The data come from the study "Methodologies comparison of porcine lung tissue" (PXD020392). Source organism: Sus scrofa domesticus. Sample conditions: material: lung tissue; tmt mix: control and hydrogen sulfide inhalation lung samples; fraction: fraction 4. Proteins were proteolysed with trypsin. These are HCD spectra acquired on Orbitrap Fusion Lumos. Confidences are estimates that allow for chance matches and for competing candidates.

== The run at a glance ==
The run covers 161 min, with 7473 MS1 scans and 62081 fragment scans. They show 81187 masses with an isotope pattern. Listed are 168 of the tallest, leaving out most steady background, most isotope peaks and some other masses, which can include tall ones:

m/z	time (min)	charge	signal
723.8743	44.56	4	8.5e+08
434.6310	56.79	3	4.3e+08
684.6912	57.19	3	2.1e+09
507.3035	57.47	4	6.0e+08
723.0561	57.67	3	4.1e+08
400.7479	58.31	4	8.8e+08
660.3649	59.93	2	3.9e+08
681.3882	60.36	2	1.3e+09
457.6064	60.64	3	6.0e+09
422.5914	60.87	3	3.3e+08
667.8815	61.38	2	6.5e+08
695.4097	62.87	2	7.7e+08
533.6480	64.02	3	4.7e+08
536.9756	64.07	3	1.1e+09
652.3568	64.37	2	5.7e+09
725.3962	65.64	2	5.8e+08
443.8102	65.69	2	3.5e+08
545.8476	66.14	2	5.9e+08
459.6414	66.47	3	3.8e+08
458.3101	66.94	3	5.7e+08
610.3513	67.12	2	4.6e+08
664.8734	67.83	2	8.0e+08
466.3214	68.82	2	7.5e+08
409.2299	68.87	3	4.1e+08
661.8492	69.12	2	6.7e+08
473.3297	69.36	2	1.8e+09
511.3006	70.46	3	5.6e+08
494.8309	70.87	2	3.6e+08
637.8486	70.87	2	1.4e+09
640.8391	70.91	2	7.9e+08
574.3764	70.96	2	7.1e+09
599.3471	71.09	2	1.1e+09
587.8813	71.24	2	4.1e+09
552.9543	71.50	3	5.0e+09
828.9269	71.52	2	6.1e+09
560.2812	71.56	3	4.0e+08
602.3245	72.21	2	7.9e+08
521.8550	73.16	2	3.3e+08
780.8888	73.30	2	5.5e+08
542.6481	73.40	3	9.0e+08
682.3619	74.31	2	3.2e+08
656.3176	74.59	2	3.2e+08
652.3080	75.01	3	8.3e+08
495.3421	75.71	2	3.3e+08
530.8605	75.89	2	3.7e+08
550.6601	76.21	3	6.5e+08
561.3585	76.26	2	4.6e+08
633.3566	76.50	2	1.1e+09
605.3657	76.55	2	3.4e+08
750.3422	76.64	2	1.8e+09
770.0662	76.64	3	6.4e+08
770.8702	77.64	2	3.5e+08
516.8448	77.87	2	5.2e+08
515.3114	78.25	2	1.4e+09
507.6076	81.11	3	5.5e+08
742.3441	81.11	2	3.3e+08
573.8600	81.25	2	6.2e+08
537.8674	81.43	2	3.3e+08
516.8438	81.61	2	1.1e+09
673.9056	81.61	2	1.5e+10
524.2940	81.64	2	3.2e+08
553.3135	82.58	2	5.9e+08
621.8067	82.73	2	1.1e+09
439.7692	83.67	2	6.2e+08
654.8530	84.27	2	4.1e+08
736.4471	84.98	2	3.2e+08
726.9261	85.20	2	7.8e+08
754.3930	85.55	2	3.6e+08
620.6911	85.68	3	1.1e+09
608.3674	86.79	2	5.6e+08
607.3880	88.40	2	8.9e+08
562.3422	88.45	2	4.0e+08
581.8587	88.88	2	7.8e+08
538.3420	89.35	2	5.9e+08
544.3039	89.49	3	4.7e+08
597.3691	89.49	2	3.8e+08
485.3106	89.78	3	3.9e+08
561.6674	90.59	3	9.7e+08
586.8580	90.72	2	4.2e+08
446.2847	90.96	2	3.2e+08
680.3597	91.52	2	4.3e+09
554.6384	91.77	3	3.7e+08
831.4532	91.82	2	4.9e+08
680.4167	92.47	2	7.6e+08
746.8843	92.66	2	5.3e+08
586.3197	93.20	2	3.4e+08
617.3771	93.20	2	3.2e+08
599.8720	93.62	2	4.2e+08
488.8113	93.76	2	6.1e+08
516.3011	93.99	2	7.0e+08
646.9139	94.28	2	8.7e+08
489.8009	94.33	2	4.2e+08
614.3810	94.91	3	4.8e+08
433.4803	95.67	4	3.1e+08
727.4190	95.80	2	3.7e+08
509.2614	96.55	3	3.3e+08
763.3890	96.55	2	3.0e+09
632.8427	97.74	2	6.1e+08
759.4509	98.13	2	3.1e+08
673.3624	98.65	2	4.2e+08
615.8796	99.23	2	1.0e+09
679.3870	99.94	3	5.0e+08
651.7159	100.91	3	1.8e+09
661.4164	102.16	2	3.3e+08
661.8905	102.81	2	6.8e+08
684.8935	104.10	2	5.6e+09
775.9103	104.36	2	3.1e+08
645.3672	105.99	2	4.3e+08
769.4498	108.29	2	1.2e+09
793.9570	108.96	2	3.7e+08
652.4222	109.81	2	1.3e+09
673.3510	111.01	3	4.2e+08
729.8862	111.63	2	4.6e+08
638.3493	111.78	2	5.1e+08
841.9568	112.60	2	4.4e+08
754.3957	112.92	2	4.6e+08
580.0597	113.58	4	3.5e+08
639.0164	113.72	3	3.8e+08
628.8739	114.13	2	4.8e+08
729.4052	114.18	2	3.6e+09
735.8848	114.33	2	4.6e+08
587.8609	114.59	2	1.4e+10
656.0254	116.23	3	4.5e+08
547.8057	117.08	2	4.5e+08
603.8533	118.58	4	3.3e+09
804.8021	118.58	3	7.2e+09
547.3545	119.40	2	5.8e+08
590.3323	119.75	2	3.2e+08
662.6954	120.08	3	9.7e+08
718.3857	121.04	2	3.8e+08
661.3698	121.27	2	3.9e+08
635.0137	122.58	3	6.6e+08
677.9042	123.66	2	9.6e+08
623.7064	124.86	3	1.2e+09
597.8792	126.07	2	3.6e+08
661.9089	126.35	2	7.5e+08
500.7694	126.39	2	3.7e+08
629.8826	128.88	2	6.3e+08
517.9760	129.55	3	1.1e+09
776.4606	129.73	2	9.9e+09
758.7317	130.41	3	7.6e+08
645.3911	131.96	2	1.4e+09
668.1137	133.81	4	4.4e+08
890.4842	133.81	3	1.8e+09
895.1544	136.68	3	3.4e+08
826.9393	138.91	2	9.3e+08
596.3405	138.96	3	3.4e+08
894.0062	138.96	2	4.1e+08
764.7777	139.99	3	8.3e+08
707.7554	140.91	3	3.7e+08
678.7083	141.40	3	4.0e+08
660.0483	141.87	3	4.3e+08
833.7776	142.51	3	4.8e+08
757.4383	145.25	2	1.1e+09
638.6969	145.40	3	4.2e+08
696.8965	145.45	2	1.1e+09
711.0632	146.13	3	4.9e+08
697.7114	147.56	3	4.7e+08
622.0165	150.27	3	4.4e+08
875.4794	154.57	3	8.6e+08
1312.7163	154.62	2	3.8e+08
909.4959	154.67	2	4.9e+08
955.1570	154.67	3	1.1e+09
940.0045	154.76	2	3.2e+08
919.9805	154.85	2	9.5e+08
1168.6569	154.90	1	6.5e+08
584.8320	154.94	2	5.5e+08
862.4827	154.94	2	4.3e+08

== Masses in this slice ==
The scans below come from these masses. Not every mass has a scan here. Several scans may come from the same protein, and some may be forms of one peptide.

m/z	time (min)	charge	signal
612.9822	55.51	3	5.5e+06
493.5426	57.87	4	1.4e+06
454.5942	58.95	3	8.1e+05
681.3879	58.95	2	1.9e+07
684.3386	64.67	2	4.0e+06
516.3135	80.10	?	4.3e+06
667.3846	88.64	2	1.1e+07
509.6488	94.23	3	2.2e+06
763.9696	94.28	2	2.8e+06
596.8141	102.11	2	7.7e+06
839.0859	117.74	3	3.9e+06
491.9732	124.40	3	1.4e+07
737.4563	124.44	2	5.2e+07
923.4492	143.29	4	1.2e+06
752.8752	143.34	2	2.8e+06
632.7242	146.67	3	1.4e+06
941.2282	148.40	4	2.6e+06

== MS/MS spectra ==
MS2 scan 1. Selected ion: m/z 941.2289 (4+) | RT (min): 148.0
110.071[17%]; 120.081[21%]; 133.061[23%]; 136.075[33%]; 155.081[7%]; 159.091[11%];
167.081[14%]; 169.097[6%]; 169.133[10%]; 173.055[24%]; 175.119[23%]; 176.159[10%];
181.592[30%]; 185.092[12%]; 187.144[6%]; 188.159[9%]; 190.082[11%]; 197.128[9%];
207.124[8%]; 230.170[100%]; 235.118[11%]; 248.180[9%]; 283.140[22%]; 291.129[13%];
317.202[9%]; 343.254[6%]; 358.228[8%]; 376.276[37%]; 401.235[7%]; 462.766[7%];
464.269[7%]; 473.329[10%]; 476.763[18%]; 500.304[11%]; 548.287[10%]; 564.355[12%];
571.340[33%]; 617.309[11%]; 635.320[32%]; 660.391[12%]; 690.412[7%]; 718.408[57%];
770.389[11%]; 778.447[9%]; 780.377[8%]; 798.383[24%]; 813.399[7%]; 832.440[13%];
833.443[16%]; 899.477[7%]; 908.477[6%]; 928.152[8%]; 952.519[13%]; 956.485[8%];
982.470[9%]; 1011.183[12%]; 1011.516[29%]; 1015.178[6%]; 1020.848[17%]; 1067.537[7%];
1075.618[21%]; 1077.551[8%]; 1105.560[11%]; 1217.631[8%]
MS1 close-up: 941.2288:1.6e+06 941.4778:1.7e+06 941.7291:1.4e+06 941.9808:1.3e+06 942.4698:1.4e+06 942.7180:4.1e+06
Leading candidate: none found

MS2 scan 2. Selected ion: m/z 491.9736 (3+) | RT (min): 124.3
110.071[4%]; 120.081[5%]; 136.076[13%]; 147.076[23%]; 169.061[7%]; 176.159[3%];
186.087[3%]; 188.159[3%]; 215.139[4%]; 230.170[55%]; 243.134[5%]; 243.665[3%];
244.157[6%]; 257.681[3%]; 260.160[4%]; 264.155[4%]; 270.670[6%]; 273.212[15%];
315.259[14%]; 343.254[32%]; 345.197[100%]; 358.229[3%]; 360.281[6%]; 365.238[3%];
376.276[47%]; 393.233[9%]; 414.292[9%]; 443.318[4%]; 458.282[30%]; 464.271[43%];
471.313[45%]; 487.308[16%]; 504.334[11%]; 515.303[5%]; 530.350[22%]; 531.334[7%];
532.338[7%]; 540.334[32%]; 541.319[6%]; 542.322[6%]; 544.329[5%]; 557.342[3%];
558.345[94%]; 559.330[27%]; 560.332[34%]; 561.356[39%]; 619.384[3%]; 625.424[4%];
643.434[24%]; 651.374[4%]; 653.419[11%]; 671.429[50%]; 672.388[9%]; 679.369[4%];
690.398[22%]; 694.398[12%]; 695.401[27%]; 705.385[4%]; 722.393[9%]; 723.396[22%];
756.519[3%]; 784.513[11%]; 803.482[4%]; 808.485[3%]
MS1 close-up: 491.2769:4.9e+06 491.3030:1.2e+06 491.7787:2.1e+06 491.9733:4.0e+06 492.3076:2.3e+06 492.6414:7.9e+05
Leading candidate: [TMT6plex]-IQSLLEGQK[TMT6plex] - high, 99%
Peaks accounted for:
- b3, 558.345
- tag ion, 230.170
- b4, 671.429
- y1, 376.276
- b2, 471.313
- y3, 561.356
- b1, 343.254
- b3-H2O, 540.334
- a4, 643.434
- a3, 530.350
- y4, 690.398
- y2-NH3, 487.308
- a1, 315.259
- y2, 504.334
- b5, 784.513
- b4-H2O, 653.419
- y4-H2O, 672.388
- y2-NH3^2, 244.157
- b3-NH3, 541.319
- LE internal, 243.134
- y3-NH3, 544.329
- y5, 803.482
- a2, 443.318
- LE-CO internal, 215.139
- GQ internal, 186.087
- a5, 756.519

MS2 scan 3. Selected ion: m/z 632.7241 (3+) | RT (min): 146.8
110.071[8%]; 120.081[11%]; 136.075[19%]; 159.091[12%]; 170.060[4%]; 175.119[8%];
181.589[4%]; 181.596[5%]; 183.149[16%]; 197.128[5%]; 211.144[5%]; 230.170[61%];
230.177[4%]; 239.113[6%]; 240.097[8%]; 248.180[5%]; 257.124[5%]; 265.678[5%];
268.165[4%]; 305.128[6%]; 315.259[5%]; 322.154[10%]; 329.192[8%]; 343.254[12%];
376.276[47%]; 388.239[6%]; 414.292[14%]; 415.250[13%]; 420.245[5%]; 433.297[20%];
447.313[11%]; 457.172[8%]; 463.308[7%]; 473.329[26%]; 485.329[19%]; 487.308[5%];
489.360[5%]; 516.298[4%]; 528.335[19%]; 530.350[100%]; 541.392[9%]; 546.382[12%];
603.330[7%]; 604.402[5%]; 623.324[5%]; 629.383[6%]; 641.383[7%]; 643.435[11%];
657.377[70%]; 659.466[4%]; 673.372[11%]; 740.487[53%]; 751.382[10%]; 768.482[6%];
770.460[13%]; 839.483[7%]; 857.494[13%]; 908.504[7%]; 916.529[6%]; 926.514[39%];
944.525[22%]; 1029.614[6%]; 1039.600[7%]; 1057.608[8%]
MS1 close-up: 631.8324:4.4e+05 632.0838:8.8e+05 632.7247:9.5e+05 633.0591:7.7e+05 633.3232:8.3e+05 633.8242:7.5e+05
Leading candidate: [TMT6plex]-GQLEISSLVPLGPK[TMT6plex] - high, 99%
Peaks accounted for:
- y3, 530.350
- b4, 657.377
- tag ion, 230.170
- y5, 740.487
- y1, 376.276
- b7-H2O, 926.514
- y2, 473.329
- b7, 944.525
- b3, 528.335
- PL-CO internal, 183.149
- b5, 770.460
- b2, 415.250
- b6, 857.494
- y4, 643.435
- b8, 1057.608
- b8-H2O, 1039.600
- b6-H2O, 839.483
- a7, 916.529
- a4, 629.383
- a8, 1029.614
- PL internal, 211.144
- VP internal, 197.128
- y3^2, 265.678
- PLG internal, 268.165

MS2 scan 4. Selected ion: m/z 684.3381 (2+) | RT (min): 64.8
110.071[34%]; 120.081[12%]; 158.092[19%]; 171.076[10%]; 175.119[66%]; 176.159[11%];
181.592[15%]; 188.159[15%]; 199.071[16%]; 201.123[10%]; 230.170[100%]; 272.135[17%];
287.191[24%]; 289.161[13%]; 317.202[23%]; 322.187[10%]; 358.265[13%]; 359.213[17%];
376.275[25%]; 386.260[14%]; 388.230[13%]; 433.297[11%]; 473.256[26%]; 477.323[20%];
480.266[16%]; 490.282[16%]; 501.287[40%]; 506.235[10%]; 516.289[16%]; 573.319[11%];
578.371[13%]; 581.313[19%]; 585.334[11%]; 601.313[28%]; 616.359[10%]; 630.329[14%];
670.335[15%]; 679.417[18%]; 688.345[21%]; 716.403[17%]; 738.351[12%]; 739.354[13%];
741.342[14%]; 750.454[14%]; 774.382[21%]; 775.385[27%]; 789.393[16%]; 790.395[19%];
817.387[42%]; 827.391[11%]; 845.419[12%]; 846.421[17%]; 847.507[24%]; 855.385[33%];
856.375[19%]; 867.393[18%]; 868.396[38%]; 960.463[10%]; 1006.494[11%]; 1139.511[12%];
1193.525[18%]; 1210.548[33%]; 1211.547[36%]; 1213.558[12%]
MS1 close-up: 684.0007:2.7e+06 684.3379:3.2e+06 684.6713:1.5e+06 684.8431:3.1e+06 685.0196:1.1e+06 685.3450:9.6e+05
Leading candidate: [TMT6plex]-GVDESGANSFR - fairly high, 90%
Peaks accounted for:
- tag ion, 230.170
- y1, 175.119
- b3, 501.287
- b1, 287.191
- b6, 774.382
- y1-NH3, 158.092
- y8, 867.393
- b2, 386.260
- b4, 630.329
- a2, 358.265
- b7, 845.419
- immonium F, 120.081
- y7, 738.351
- y2, 322.187
- y4-NH3, 506.235
Apparently also in the isolation window: [TMT6plex]-SYTC[Carbamidomethyl]NVNHPATTTK[TMT6plex] (3+, m/z 684.69): y1 376.275, y2 477.323, b2 480.266, y3 578.371, b3 581.313, y4 679.417, b4 741.342, y5 750.454, y6 847.507, b5 855.385

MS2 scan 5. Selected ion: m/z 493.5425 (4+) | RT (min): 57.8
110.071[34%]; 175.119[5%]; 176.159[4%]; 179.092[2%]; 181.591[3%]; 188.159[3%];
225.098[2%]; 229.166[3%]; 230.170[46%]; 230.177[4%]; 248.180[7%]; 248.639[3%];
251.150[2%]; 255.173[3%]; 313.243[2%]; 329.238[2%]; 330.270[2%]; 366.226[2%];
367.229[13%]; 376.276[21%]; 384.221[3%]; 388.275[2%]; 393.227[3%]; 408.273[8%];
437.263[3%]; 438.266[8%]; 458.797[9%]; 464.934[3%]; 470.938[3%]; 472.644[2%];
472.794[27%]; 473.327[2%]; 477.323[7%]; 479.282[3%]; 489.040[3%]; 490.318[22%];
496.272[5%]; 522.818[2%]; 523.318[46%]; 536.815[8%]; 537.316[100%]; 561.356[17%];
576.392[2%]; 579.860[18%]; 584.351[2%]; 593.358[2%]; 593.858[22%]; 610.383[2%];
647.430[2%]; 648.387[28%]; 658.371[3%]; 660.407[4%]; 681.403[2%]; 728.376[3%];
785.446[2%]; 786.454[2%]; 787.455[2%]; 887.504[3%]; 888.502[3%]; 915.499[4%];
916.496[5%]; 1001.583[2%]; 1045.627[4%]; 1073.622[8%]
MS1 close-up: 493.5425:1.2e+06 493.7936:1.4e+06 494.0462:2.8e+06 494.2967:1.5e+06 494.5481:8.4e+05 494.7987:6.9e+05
Leading candidate: [TMT6plex]-VK[TMT6plex]EEEIHSANK[TMT6plex] - high, 99%
Peaks accounted for:
- b5^2, 537.316
- tag ion, 230.170
- immonium H, 110.071
- y4, 648.387
- b4^2, 472.794
- y2, 490.318
- b6^2, 593.858
- y1, 376.276
- y3, 561.356
- b5, 1073.622
- b3^2, 408.273
- a5, 1045.627
- parent-H2O^4, 489.040
- y5-H2O^2, 384.221
- b8^3, 470.938
- y5^2, 393.227
- HS internal, 225.098
- y5+i, 786.454
- y5, 785.446
- b1, 329.238
- IH internal, 251.150

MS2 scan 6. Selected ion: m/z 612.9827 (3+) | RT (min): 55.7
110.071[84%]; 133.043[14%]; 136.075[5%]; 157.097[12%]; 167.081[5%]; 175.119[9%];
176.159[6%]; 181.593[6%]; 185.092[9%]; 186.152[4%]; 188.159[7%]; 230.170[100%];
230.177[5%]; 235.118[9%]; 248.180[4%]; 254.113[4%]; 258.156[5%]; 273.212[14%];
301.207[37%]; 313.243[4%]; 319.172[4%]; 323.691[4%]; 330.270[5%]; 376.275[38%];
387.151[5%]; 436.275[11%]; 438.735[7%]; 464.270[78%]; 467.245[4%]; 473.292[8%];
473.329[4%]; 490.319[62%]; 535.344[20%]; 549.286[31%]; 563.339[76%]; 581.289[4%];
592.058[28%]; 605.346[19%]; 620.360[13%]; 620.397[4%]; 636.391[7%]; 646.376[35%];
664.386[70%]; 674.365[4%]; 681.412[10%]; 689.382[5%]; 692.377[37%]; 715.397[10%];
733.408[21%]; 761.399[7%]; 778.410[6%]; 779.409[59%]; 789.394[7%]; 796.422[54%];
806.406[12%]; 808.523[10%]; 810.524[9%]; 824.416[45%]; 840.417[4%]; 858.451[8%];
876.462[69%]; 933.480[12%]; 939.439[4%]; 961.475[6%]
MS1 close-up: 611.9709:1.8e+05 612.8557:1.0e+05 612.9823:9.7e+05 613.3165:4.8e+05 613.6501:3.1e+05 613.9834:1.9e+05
Leading candidate: [TMT6plex]-AYVTC[Carbamidomethyl]HPSSDNK[TMT6plex] - high, 99%
Peaks accounted for:
- tag ion, 230.170
- immonium H, 110.071
- b2, 464.270
- b3, 563.339
- b4, 664.386
- y6, 876.462
- y2, 490.319
- y5, 779.409
- a5, 796.422
- b5, 824.416
- y1, 376.275
- y4, 692.377
- b1, 301.207
- b4-H2O, 646.376
- a3, 535.344
- y3, 605.346
- immonium C(cam), 133.043
- a1, 273.212
- b5-H2O, 806.406
- a6, 933.480
- PS-CO internal, 157.097
- a2, 436.275
- HP internal, 235.118
- PS internal, 185.092
- y6-H2O, 858.451
- y2-NH3, 473.292
- y6^2, 438.735
- a4, 636.391
- y5-H2O, 761.399
- b6, 961.475
- PSSD internal, 387.151
- immonium Y, 136.075
- PS-H2O internal, 167.081
- y4-H2O, 674.365

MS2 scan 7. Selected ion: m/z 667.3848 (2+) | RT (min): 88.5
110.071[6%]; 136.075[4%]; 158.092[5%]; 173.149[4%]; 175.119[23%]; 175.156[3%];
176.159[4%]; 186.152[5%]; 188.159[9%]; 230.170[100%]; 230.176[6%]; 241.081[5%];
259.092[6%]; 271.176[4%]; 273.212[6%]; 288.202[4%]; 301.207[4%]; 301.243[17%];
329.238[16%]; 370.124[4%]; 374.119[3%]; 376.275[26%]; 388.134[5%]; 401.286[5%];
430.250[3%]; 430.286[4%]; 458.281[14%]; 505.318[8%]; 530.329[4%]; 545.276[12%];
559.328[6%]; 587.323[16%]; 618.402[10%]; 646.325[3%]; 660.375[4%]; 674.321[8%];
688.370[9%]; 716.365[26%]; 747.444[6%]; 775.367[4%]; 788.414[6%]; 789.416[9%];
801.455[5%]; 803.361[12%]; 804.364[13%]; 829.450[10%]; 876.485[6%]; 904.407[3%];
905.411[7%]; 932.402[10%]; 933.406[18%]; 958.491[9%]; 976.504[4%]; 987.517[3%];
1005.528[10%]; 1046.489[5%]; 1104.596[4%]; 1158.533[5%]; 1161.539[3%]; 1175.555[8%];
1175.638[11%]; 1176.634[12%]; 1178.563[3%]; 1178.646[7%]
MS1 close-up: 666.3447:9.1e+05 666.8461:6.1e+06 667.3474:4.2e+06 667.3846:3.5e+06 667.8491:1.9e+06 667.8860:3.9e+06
Leading candidate: [TMT6plex]-VEEELEK[TMT6plex] - high, 99%
Peaks accounted for:
- tag ion, 230.170
- b4, 716.365
- y1, 376.275
- a1, 301.243
- b1, 329.238
- b3, 587.323
- b2, 458.281
- y3, 618.402
- b5, 829.450
- y6, 1005.528
- a4, 688.370
- b6, 958.491
- y2, 505.318
- a3, 559.328
- y4, 747.444
- y5, 876.485
- a5, 801.455
- EEE internal, 388.134
- EEE-H2O internal, 370.124
- a2, 430.286
- y6-H2O, 987.517

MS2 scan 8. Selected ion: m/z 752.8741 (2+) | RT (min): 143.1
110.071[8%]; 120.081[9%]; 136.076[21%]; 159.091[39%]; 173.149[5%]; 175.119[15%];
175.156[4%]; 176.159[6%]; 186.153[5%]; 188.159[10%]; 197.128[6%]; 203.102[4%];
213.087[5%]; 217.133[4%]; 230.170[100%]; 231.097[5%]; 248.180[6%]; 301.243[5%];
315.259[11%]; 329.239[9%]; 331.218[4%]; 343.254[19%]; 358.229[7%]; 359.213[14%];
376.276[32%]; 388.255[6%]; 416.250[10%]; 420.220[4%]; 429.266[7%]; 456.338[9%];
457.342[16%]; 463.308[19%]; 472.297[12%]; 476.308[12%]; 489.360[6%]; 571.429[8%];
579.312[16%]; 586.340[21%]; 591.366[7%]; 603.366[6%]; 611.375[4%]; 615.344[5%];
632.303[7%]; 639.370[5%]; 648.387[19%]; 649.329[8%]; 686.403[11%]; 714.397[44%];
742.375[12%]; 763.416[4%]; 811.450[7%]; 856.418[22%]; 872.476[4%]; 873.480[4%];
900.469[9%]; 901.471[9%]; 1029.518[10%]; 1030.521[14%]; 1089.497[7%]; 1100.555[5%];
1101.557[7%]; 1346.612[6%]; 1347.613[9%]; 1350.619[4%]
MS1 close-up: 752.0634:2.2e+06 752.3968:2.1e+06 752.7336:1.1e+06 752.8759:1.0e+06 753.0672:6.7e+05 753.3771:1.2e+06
Leading candidate: [TMT6plex]-WYYNPFTER - high, 99%
Peaks accounted for:
- tag ion, 230.170
- immonium W, 159.091
- b4, 856.418
- immonium Y, 136.076
- b2, 579.312
- y1, 175.119
- b3, 742.375
- b1, 416.250
- immonium F, 120.081
- y5, 649.329
- y8, 1089.497
- y5-NH3, 632.303
- a1, 388.255

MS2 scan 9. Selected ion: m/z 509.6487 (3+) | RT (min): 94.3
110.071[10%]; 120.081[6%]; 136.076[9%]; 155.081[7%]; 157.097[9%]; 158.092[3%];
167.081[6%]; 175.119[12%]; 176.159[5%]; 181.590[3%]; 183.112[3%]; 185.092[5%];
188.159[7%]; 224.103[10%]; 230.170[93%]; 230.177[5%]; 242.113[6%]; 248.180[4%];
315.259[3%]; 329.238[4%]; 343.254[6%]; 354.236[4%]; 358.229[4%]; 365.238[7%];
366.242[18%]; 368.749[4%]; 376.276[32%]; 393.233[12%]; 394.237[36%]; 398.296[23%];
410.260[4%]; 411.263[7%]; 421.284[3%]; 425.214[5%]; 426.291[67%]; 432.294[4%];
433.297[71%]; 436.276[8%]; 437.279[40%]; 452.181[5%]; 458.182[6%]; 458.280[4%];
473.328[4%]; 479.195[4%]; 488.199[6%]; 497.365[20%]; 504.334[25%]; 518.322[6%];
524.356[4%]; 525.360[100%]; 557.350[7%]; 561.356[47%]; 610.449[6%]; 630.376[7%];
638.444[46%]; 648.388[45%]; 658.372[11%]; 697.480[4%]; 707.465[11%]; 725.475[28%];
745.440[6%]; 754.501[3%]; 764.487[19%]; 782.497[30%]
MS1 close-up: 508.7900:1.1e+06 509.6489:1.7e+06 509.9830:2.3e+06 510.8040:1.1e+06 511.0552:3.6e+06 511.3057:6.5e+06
Leading candidate: [TMT6plex]-PVVLSGPSGAGK[TMT6plex] - high, 99%
Peaks accounted for:
- b3, 525.360
- tag ion, 230.170
- y2, 433.297
- b2, 426.291
- y4, 561.356
- b4, 638.444
- y5, 648.388
- y1, 376.276
- b6, 782.497
- b5, 725.475
- y3, 504.334
- a2, 398.296
- a3, 497.365
- b6-H2O, 764.487
- b5-H2O, 707.465
- SGP-H2O internal, 224.103
- PS-CO internal, 157.097
- y5-H2O, 630.376
- GP internal, 155.081
- y6, 745.440
- SGP internal, 242.113
- PS-H2O internal, 167.081
- a4, 610.449
- PS internal, 185.092
- a5, 697.480
- a6, 754.501

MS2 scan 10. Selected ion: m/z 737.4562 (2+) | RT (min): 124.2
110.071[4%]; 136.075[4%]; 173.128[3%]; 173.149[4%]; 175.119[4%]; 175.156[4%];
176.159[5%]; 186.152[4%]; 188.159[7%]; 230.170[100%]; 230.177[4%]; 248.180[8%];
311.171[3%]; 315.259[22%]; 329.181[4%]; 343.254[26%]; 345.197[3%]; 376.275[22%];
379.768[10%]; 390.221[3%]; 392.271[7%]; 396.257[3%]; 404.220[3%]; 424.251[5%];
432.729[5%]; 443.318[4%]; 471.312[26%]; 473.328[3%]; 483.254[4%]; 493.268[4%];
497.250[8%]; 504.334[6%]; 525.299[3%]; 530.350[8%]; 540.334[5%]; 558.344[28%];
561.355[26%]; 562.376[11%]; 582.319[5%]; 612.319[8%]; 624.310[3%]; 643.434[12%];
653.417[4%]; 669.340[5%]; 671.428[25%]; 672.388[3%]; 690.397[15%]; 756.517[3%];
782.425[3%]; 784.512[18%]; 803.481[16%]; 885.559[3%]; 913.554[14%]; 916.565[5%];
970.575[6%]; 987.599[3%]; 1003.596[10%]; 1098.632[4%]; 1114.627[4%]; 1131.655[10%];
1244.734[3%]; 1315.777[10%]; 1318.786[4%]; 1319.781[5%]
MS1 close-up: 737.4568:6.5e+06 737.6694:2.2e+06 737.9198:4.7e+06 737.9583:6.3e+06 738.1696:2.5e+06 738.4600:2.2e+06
The same neutral mass as scan 2, in a different charge state and at about the same time. Shared peaks include scan 2's b3, b4, b5, y1, y2, y3, y4 and y5.
Leading candidate: [TMT6plex]-IQSLLEGQK[TMT6plex] - high, 99%
Peaks accounted for:
- tag ion, 230.170
- b3, 558.344
- b2, 471.312
- y3, 561.355
- b1, 343.254
- b4, 671.428
- y1, 376.275
- a1, 315.259
- b5, 784.512
- y5, 803.481
- y4, 690.397
- b6, 913.554
- a4, 643.434
- y8, 1131.655
- y7, 1003.596
- a3, 530.350
- b7, 970.575
- y2, 504.334
- y6, 916.565
- b3-H2O, 540.334
- b4-H2O, 653.417
- b8, 1098.632
- QSL internal, 329.181
- a2, 443.318
- y8-NH3, 1114.627
- y4-H2O, 672.388
- a6, 885.559
- QSL-H2O internal, 311.171
- a5, 756.517

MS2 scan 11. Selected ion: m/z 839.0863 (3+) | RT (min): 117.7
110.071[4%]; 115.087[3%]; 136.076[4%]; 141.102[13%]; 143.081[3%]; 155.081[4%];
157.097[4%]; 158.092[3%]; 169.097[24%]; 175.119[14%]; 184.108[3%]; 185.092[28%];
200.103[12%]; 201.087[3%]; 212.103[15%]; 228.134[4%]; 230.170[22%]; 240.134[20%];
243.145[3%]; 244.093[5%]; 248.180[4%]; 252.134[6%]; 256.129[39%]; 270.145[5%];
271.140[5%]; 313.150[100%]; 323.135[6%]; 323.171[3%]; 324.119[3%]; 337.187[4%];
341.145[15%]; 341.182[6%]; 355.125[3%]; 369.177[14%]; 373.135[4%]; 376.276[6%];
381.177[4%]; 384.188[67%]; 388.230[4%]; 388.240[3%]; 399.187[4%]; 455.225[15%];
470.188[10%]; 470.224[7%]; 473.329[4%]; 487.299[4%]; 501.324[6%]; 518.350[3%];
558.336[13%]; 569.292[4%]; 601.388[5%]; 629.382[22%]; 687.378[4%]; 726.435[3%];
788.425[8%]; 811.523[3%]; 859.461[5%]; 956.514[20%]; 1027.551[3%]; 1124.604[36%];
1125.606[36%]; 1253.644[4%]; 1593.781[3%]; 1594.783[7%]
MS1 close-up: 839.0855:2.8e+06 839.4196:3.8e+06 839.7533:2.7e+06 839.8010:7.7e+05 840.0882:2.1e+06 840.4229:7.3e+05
Leading candidate: [Acetyl]-AAAGAAVPAAEPNEEPAPATEAVAAAR - high, 99%
Peaks accounted for:
- b4, 313.150
- b5, 384.188
- b3, 256.129
- y12+i, 1125.606
- y12, 1124.604
- b2, 185.092
- PA internal, 169.097
- PAA internal, 240.134
- y10, 956.514
- PN internal, 212.103
- b6, 455.225
- EPN internal, 341.145
- PAAE internal, 369.177
- y1, 175.119
- PA-CO internal, 141.102
- y6, 558.336
- AAG internal, 200.103
- EPNE internal, 470.188
- y8, 788.425
- PATEA internal, 470.224
- PAT-H2O internal, 252.134
- EPN-H2O internal, 323.135
- APAT internal, 341.182
- AAGA internal, 271.140
- PAT internal, 270.145
- y9, 859.461
- NE internal, 244.093
- PATE internal, 399.187
- a3, 228.134
- y7, 687.378
- NEE internal, 373.135
- y5, 487.299
- PATEAV internal, 569.292
- a2, 157.097
- y13, 1253.644
- PAPA internal, 337.187
- y4, 388.230
- y16, 1593.781
- AE internal, 201.087
- NEE-H2O internal, 355.125
- PN-CO internal, 184.108
- y11, 1027.551
- AA internal, 143.081
- y1-NH3, 158.092
- AA-CO internal, 115.087

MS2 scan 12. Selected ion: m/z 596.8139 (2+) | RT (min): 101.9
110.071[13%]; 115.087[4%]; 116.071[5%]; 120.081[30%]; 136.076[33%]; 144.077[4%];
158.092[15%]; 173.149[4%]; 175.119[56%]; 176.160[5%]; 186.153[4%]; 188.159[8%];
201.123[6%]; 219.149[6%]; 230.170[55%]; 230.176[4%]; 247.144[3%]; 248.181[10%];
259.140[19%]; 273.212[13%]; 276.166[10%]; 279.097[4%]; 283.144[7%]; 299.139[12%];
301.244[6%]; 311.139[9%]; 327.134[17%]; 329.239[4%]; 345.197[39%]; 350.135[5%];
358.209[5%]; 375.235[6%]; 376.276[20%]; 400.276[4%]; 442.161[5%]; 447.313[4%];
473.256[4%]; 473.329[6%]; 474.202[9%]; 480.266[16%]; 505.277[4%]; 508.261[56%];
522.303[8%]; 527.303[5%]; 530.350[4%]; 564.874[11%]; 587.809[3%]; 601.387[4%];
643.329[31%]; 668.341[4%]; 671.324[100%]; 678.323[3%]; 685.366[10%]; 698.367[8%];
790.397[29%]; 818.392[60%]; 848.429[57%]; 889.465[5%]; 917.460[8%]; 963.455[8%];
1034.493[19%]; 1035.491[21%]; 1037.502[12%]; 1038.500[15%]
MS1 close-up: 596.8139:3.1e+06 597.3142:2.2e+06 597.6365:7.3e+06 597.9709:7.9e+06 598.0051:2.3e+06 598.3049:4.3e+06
Leading candidate: [TMT6plex]-DYYFVTR - high, 99%
Peaks accounted for:
- b3, 671.324
- b4, 818.392
- y6, 848.429
- b2, 508.261
- y1, 175.119
- tag ion, 230.170
- b1, 345.197
- immonium Y, 136.076
- a3, 643.329
- immonium F, 120.081
- a4, 790.397
- y2-NH3, 259.140
- YY internal, 327.134
- a2, 480.266
- y1-NH3, 158.092
- YY-CO internal, 299.139
- y2, 276.166
- y5, 685.366
- YF internal, 311.139
- YYF internal, 474.202
- b5, 917.460
- y4, 522.303
- YF-CO internal, 283.144
- VT internal, 201.123
- y3, 375.235
- FV-CO internal, 219.149
- y3-NH3, 358.209
- a5, 889.465
- y4-NH3, 505.277
- y5-NH3, 668.341
- parent-H2O^2, 587.809
- FV internal, 247.144

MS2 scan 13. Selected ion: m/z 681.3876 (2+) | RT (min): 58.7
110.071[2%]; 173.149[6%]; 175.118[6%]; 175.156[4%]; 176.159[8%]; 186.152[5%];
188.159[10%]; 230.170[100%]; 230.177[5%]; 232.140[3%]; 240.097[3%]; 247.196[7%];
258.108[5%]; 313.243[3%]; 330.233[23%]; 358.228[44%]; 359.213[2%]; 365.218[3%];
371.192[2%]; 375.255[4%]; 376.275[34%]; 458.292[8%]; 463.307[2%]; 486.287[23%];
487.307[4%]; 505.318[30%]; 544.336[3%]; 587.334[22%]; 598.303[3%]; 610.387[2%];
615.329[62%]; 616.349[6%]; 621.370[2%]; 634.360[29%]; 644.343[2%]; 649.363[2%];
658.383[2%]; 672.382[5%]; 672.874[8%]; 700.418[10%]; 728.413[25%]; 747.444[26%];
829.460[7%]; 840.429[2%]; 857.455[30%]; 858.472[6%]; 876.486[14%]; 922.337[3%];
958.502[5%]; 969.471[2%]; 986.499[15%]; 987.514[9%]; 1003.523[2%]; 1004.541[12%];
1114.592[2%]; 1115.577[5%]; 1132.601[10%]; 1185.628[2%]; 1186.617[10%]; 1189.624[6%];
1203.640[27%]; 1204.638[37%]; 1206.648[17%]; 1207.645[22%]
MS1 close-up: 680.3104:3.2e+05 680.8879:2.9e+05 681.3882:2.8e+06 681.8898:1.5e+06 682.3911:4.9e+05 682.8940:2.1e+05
Leading candidate: [TMT6plex]-QQEIEEK[TMT6plex] - high, 99%
Peaks accounted for:
- tag ion, 230.170
- b3, 615.329
- b1, 358.228
- y1, 376.275
- b5, 857.455
- y2, 505.318
- y3, 634.360
- y4, 747.444
- b4, 728.413
- b2, 486.287
- a1, 330.233
- a3, 587.334
- b6, 986.499
- y5, 876.486
- y6, 1004.541
- a4, 700.418
- y6-NH3, 987.514
- parent-NH3^2, 672.874
- a2, 458.292
- a5, 829.460
- y3-H2O, 616.349
- y5-H2O, 858.472
- a6, 958.502
- QE internal, 258.108
- parent-H2O^2, 672.382
- y2-H2O, 487.307
- b3-NH3, 598.303
- QE-H2O internal, 240.097
- y4-H2O^2, 365.218
- b5-NH3, 840.429
- QEI internal, 371.192
- b6-NH3, 969.471

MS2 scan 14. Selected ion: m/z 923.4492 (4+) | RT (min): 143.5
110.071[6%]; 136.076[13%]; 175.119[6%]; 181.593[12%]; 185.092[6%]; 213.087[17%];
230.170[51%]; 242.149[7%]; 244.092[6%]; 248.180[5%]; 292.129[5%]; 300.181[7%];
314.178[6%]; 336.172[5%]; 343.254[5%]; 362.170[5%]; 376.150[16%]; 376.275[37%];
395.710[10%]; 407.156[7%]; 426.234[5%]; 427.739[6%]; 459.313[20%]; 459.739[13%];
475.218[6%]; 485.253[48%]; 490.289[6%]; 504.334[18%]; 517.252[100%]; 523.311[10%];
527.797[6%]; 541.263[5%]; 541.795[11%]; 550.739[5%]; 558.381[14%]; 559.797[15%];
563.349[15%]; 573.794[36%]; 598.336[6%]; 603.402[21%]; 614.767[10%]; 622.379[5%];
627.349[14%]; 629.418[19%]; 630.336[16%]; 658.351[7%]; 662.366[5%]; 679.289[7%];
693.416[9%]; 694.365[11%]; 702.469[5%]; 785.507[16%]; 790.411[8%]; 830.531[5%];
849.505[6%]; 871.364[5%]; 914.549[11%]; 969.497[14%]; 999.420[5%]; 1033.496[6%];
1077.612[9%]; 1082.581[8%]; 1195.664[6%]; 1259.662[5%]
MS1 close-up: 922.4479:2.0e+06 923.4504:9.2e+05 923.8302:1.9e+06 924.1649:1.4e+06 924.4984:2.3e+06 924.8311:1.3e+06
Leading candidate: [TMT6plex]-YM[Oxidation]NC[Carbamidomethyl]GQTC[Carbamidomethyl]IAPDYVLC[Carbamidomethyl]EPSLQDQVVQK[TMT6plex] - fairly high, 90%
Peaks accounted for:
- tag ion, 230.170
- y1, 376.275
- y3, 603.402
- y2, 504.334
- immonium Y, 136.076
- y4, 702.469
- b5, 871.364
- b6, 999.420
- y5, 830.531

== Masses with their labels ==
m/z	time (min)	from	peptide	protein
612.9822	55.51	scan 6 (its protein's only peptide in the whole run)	[TMT6plex]-AYVTC[Carbamidomethyl]HPSSDNK[TMT6plex]	Ig-like domain-containing protein (A0A8D0Z9H4) (rests on one peptide)
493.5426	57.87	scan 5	[TMT6plex]-VK[TMT6plex]EEEIHSANK[TMT6plex]	ARHGEF10L
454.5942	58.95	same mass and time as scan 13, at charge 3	[TMT6plex]-QQEIEEK[TMT6plex]	ARGLU1
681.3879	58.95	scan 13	[TMT6plex]-QQEIEEK[TMT6plex]	ARGLU1
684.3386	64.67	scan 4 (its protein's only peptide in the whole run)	[TMT6plex]-GVDESGANSFR	Heat shock 70 kDa protein 14 (A0A8D1LBJ7) (rests on one peptide)
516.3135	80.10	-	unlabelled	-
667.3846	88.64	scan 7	[TMT6plex]-VEEELEK[TMT6plex]	ARGLU1
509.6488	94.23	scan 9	[TMT6plex]-PVVLSGPSGAGK[TMT6plex]	GUK1
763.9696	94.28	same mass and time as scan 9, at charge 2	[TMT6plex]-PVVLSGPSGAGK[TMT6plex]	GUK1
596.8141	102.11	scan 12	[TMT6plex]-DYYFVTR	GUK1
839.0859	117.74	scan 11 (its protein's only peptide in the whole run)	[Acetyl]-AAAGAAVPAAEPNEEPAPATEAVAAAR	TP53RK (rests on one peptide)
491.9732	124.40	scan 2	[TMT6plex]-IQSLLEGQK[TMT6plex]	Aldehyde dehydrogenase family 3 member A2 (A0A8D1HL72)
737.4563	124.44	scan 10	[TMT6plex]-IQSLLEGQK[TMT6plex]	Aldehyde dehydrogenase family 3 member A2 (A0A8D1HL72)
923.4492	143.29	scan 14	[TMT6plex]-YM[Oxidation]NC[Carbamidomethyl]GQTC[Carbamidomethyl]IAPDYVLC[Carbamidomethyl]EPSLQDQVVQK[TMT6plex]	Aldehyde dehydrogenase family 3 member A2 (A0A8D1HL72)
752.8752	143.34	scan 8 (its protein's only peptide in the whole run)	[TMT6plex]-WYYNPFTER	SPINT1 (rests on one peptide)
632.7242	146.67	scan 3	[TMT6plex]-GQLEISSLVPLGPK[TMT6plex]	ARHGEF10L
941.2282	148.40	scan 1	unlabelled	-

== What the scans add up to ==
- Scans 2, 10 and 14: 2 peptides of Aldehyde dehydrogenase family 3 member A2 (A0A8D1HL72). These scans cover residues 311-337 and 368-376 of its 578 residues.
- Scans 3 and 5: 2 peptides of Rho guanine nucleotide exchange factor 10-like protein (ARHGEF10L, A0A8D1KA91). These scans cover residues 612-625 and 730-740 of its 1311 residues.
- Scans 7 and 13: 2 peptides of Arginine and glutamate rich 1 (ARGLU1, A0A8D1FH20). These scans cover residues 124-130 and 148-154 of its 279 residues.
- Scans 9 and 12: 2 peptides of Guanylate kinase (GUK1, P31006). These scans cover residues 6-17 and 52-58 of its 198 residues.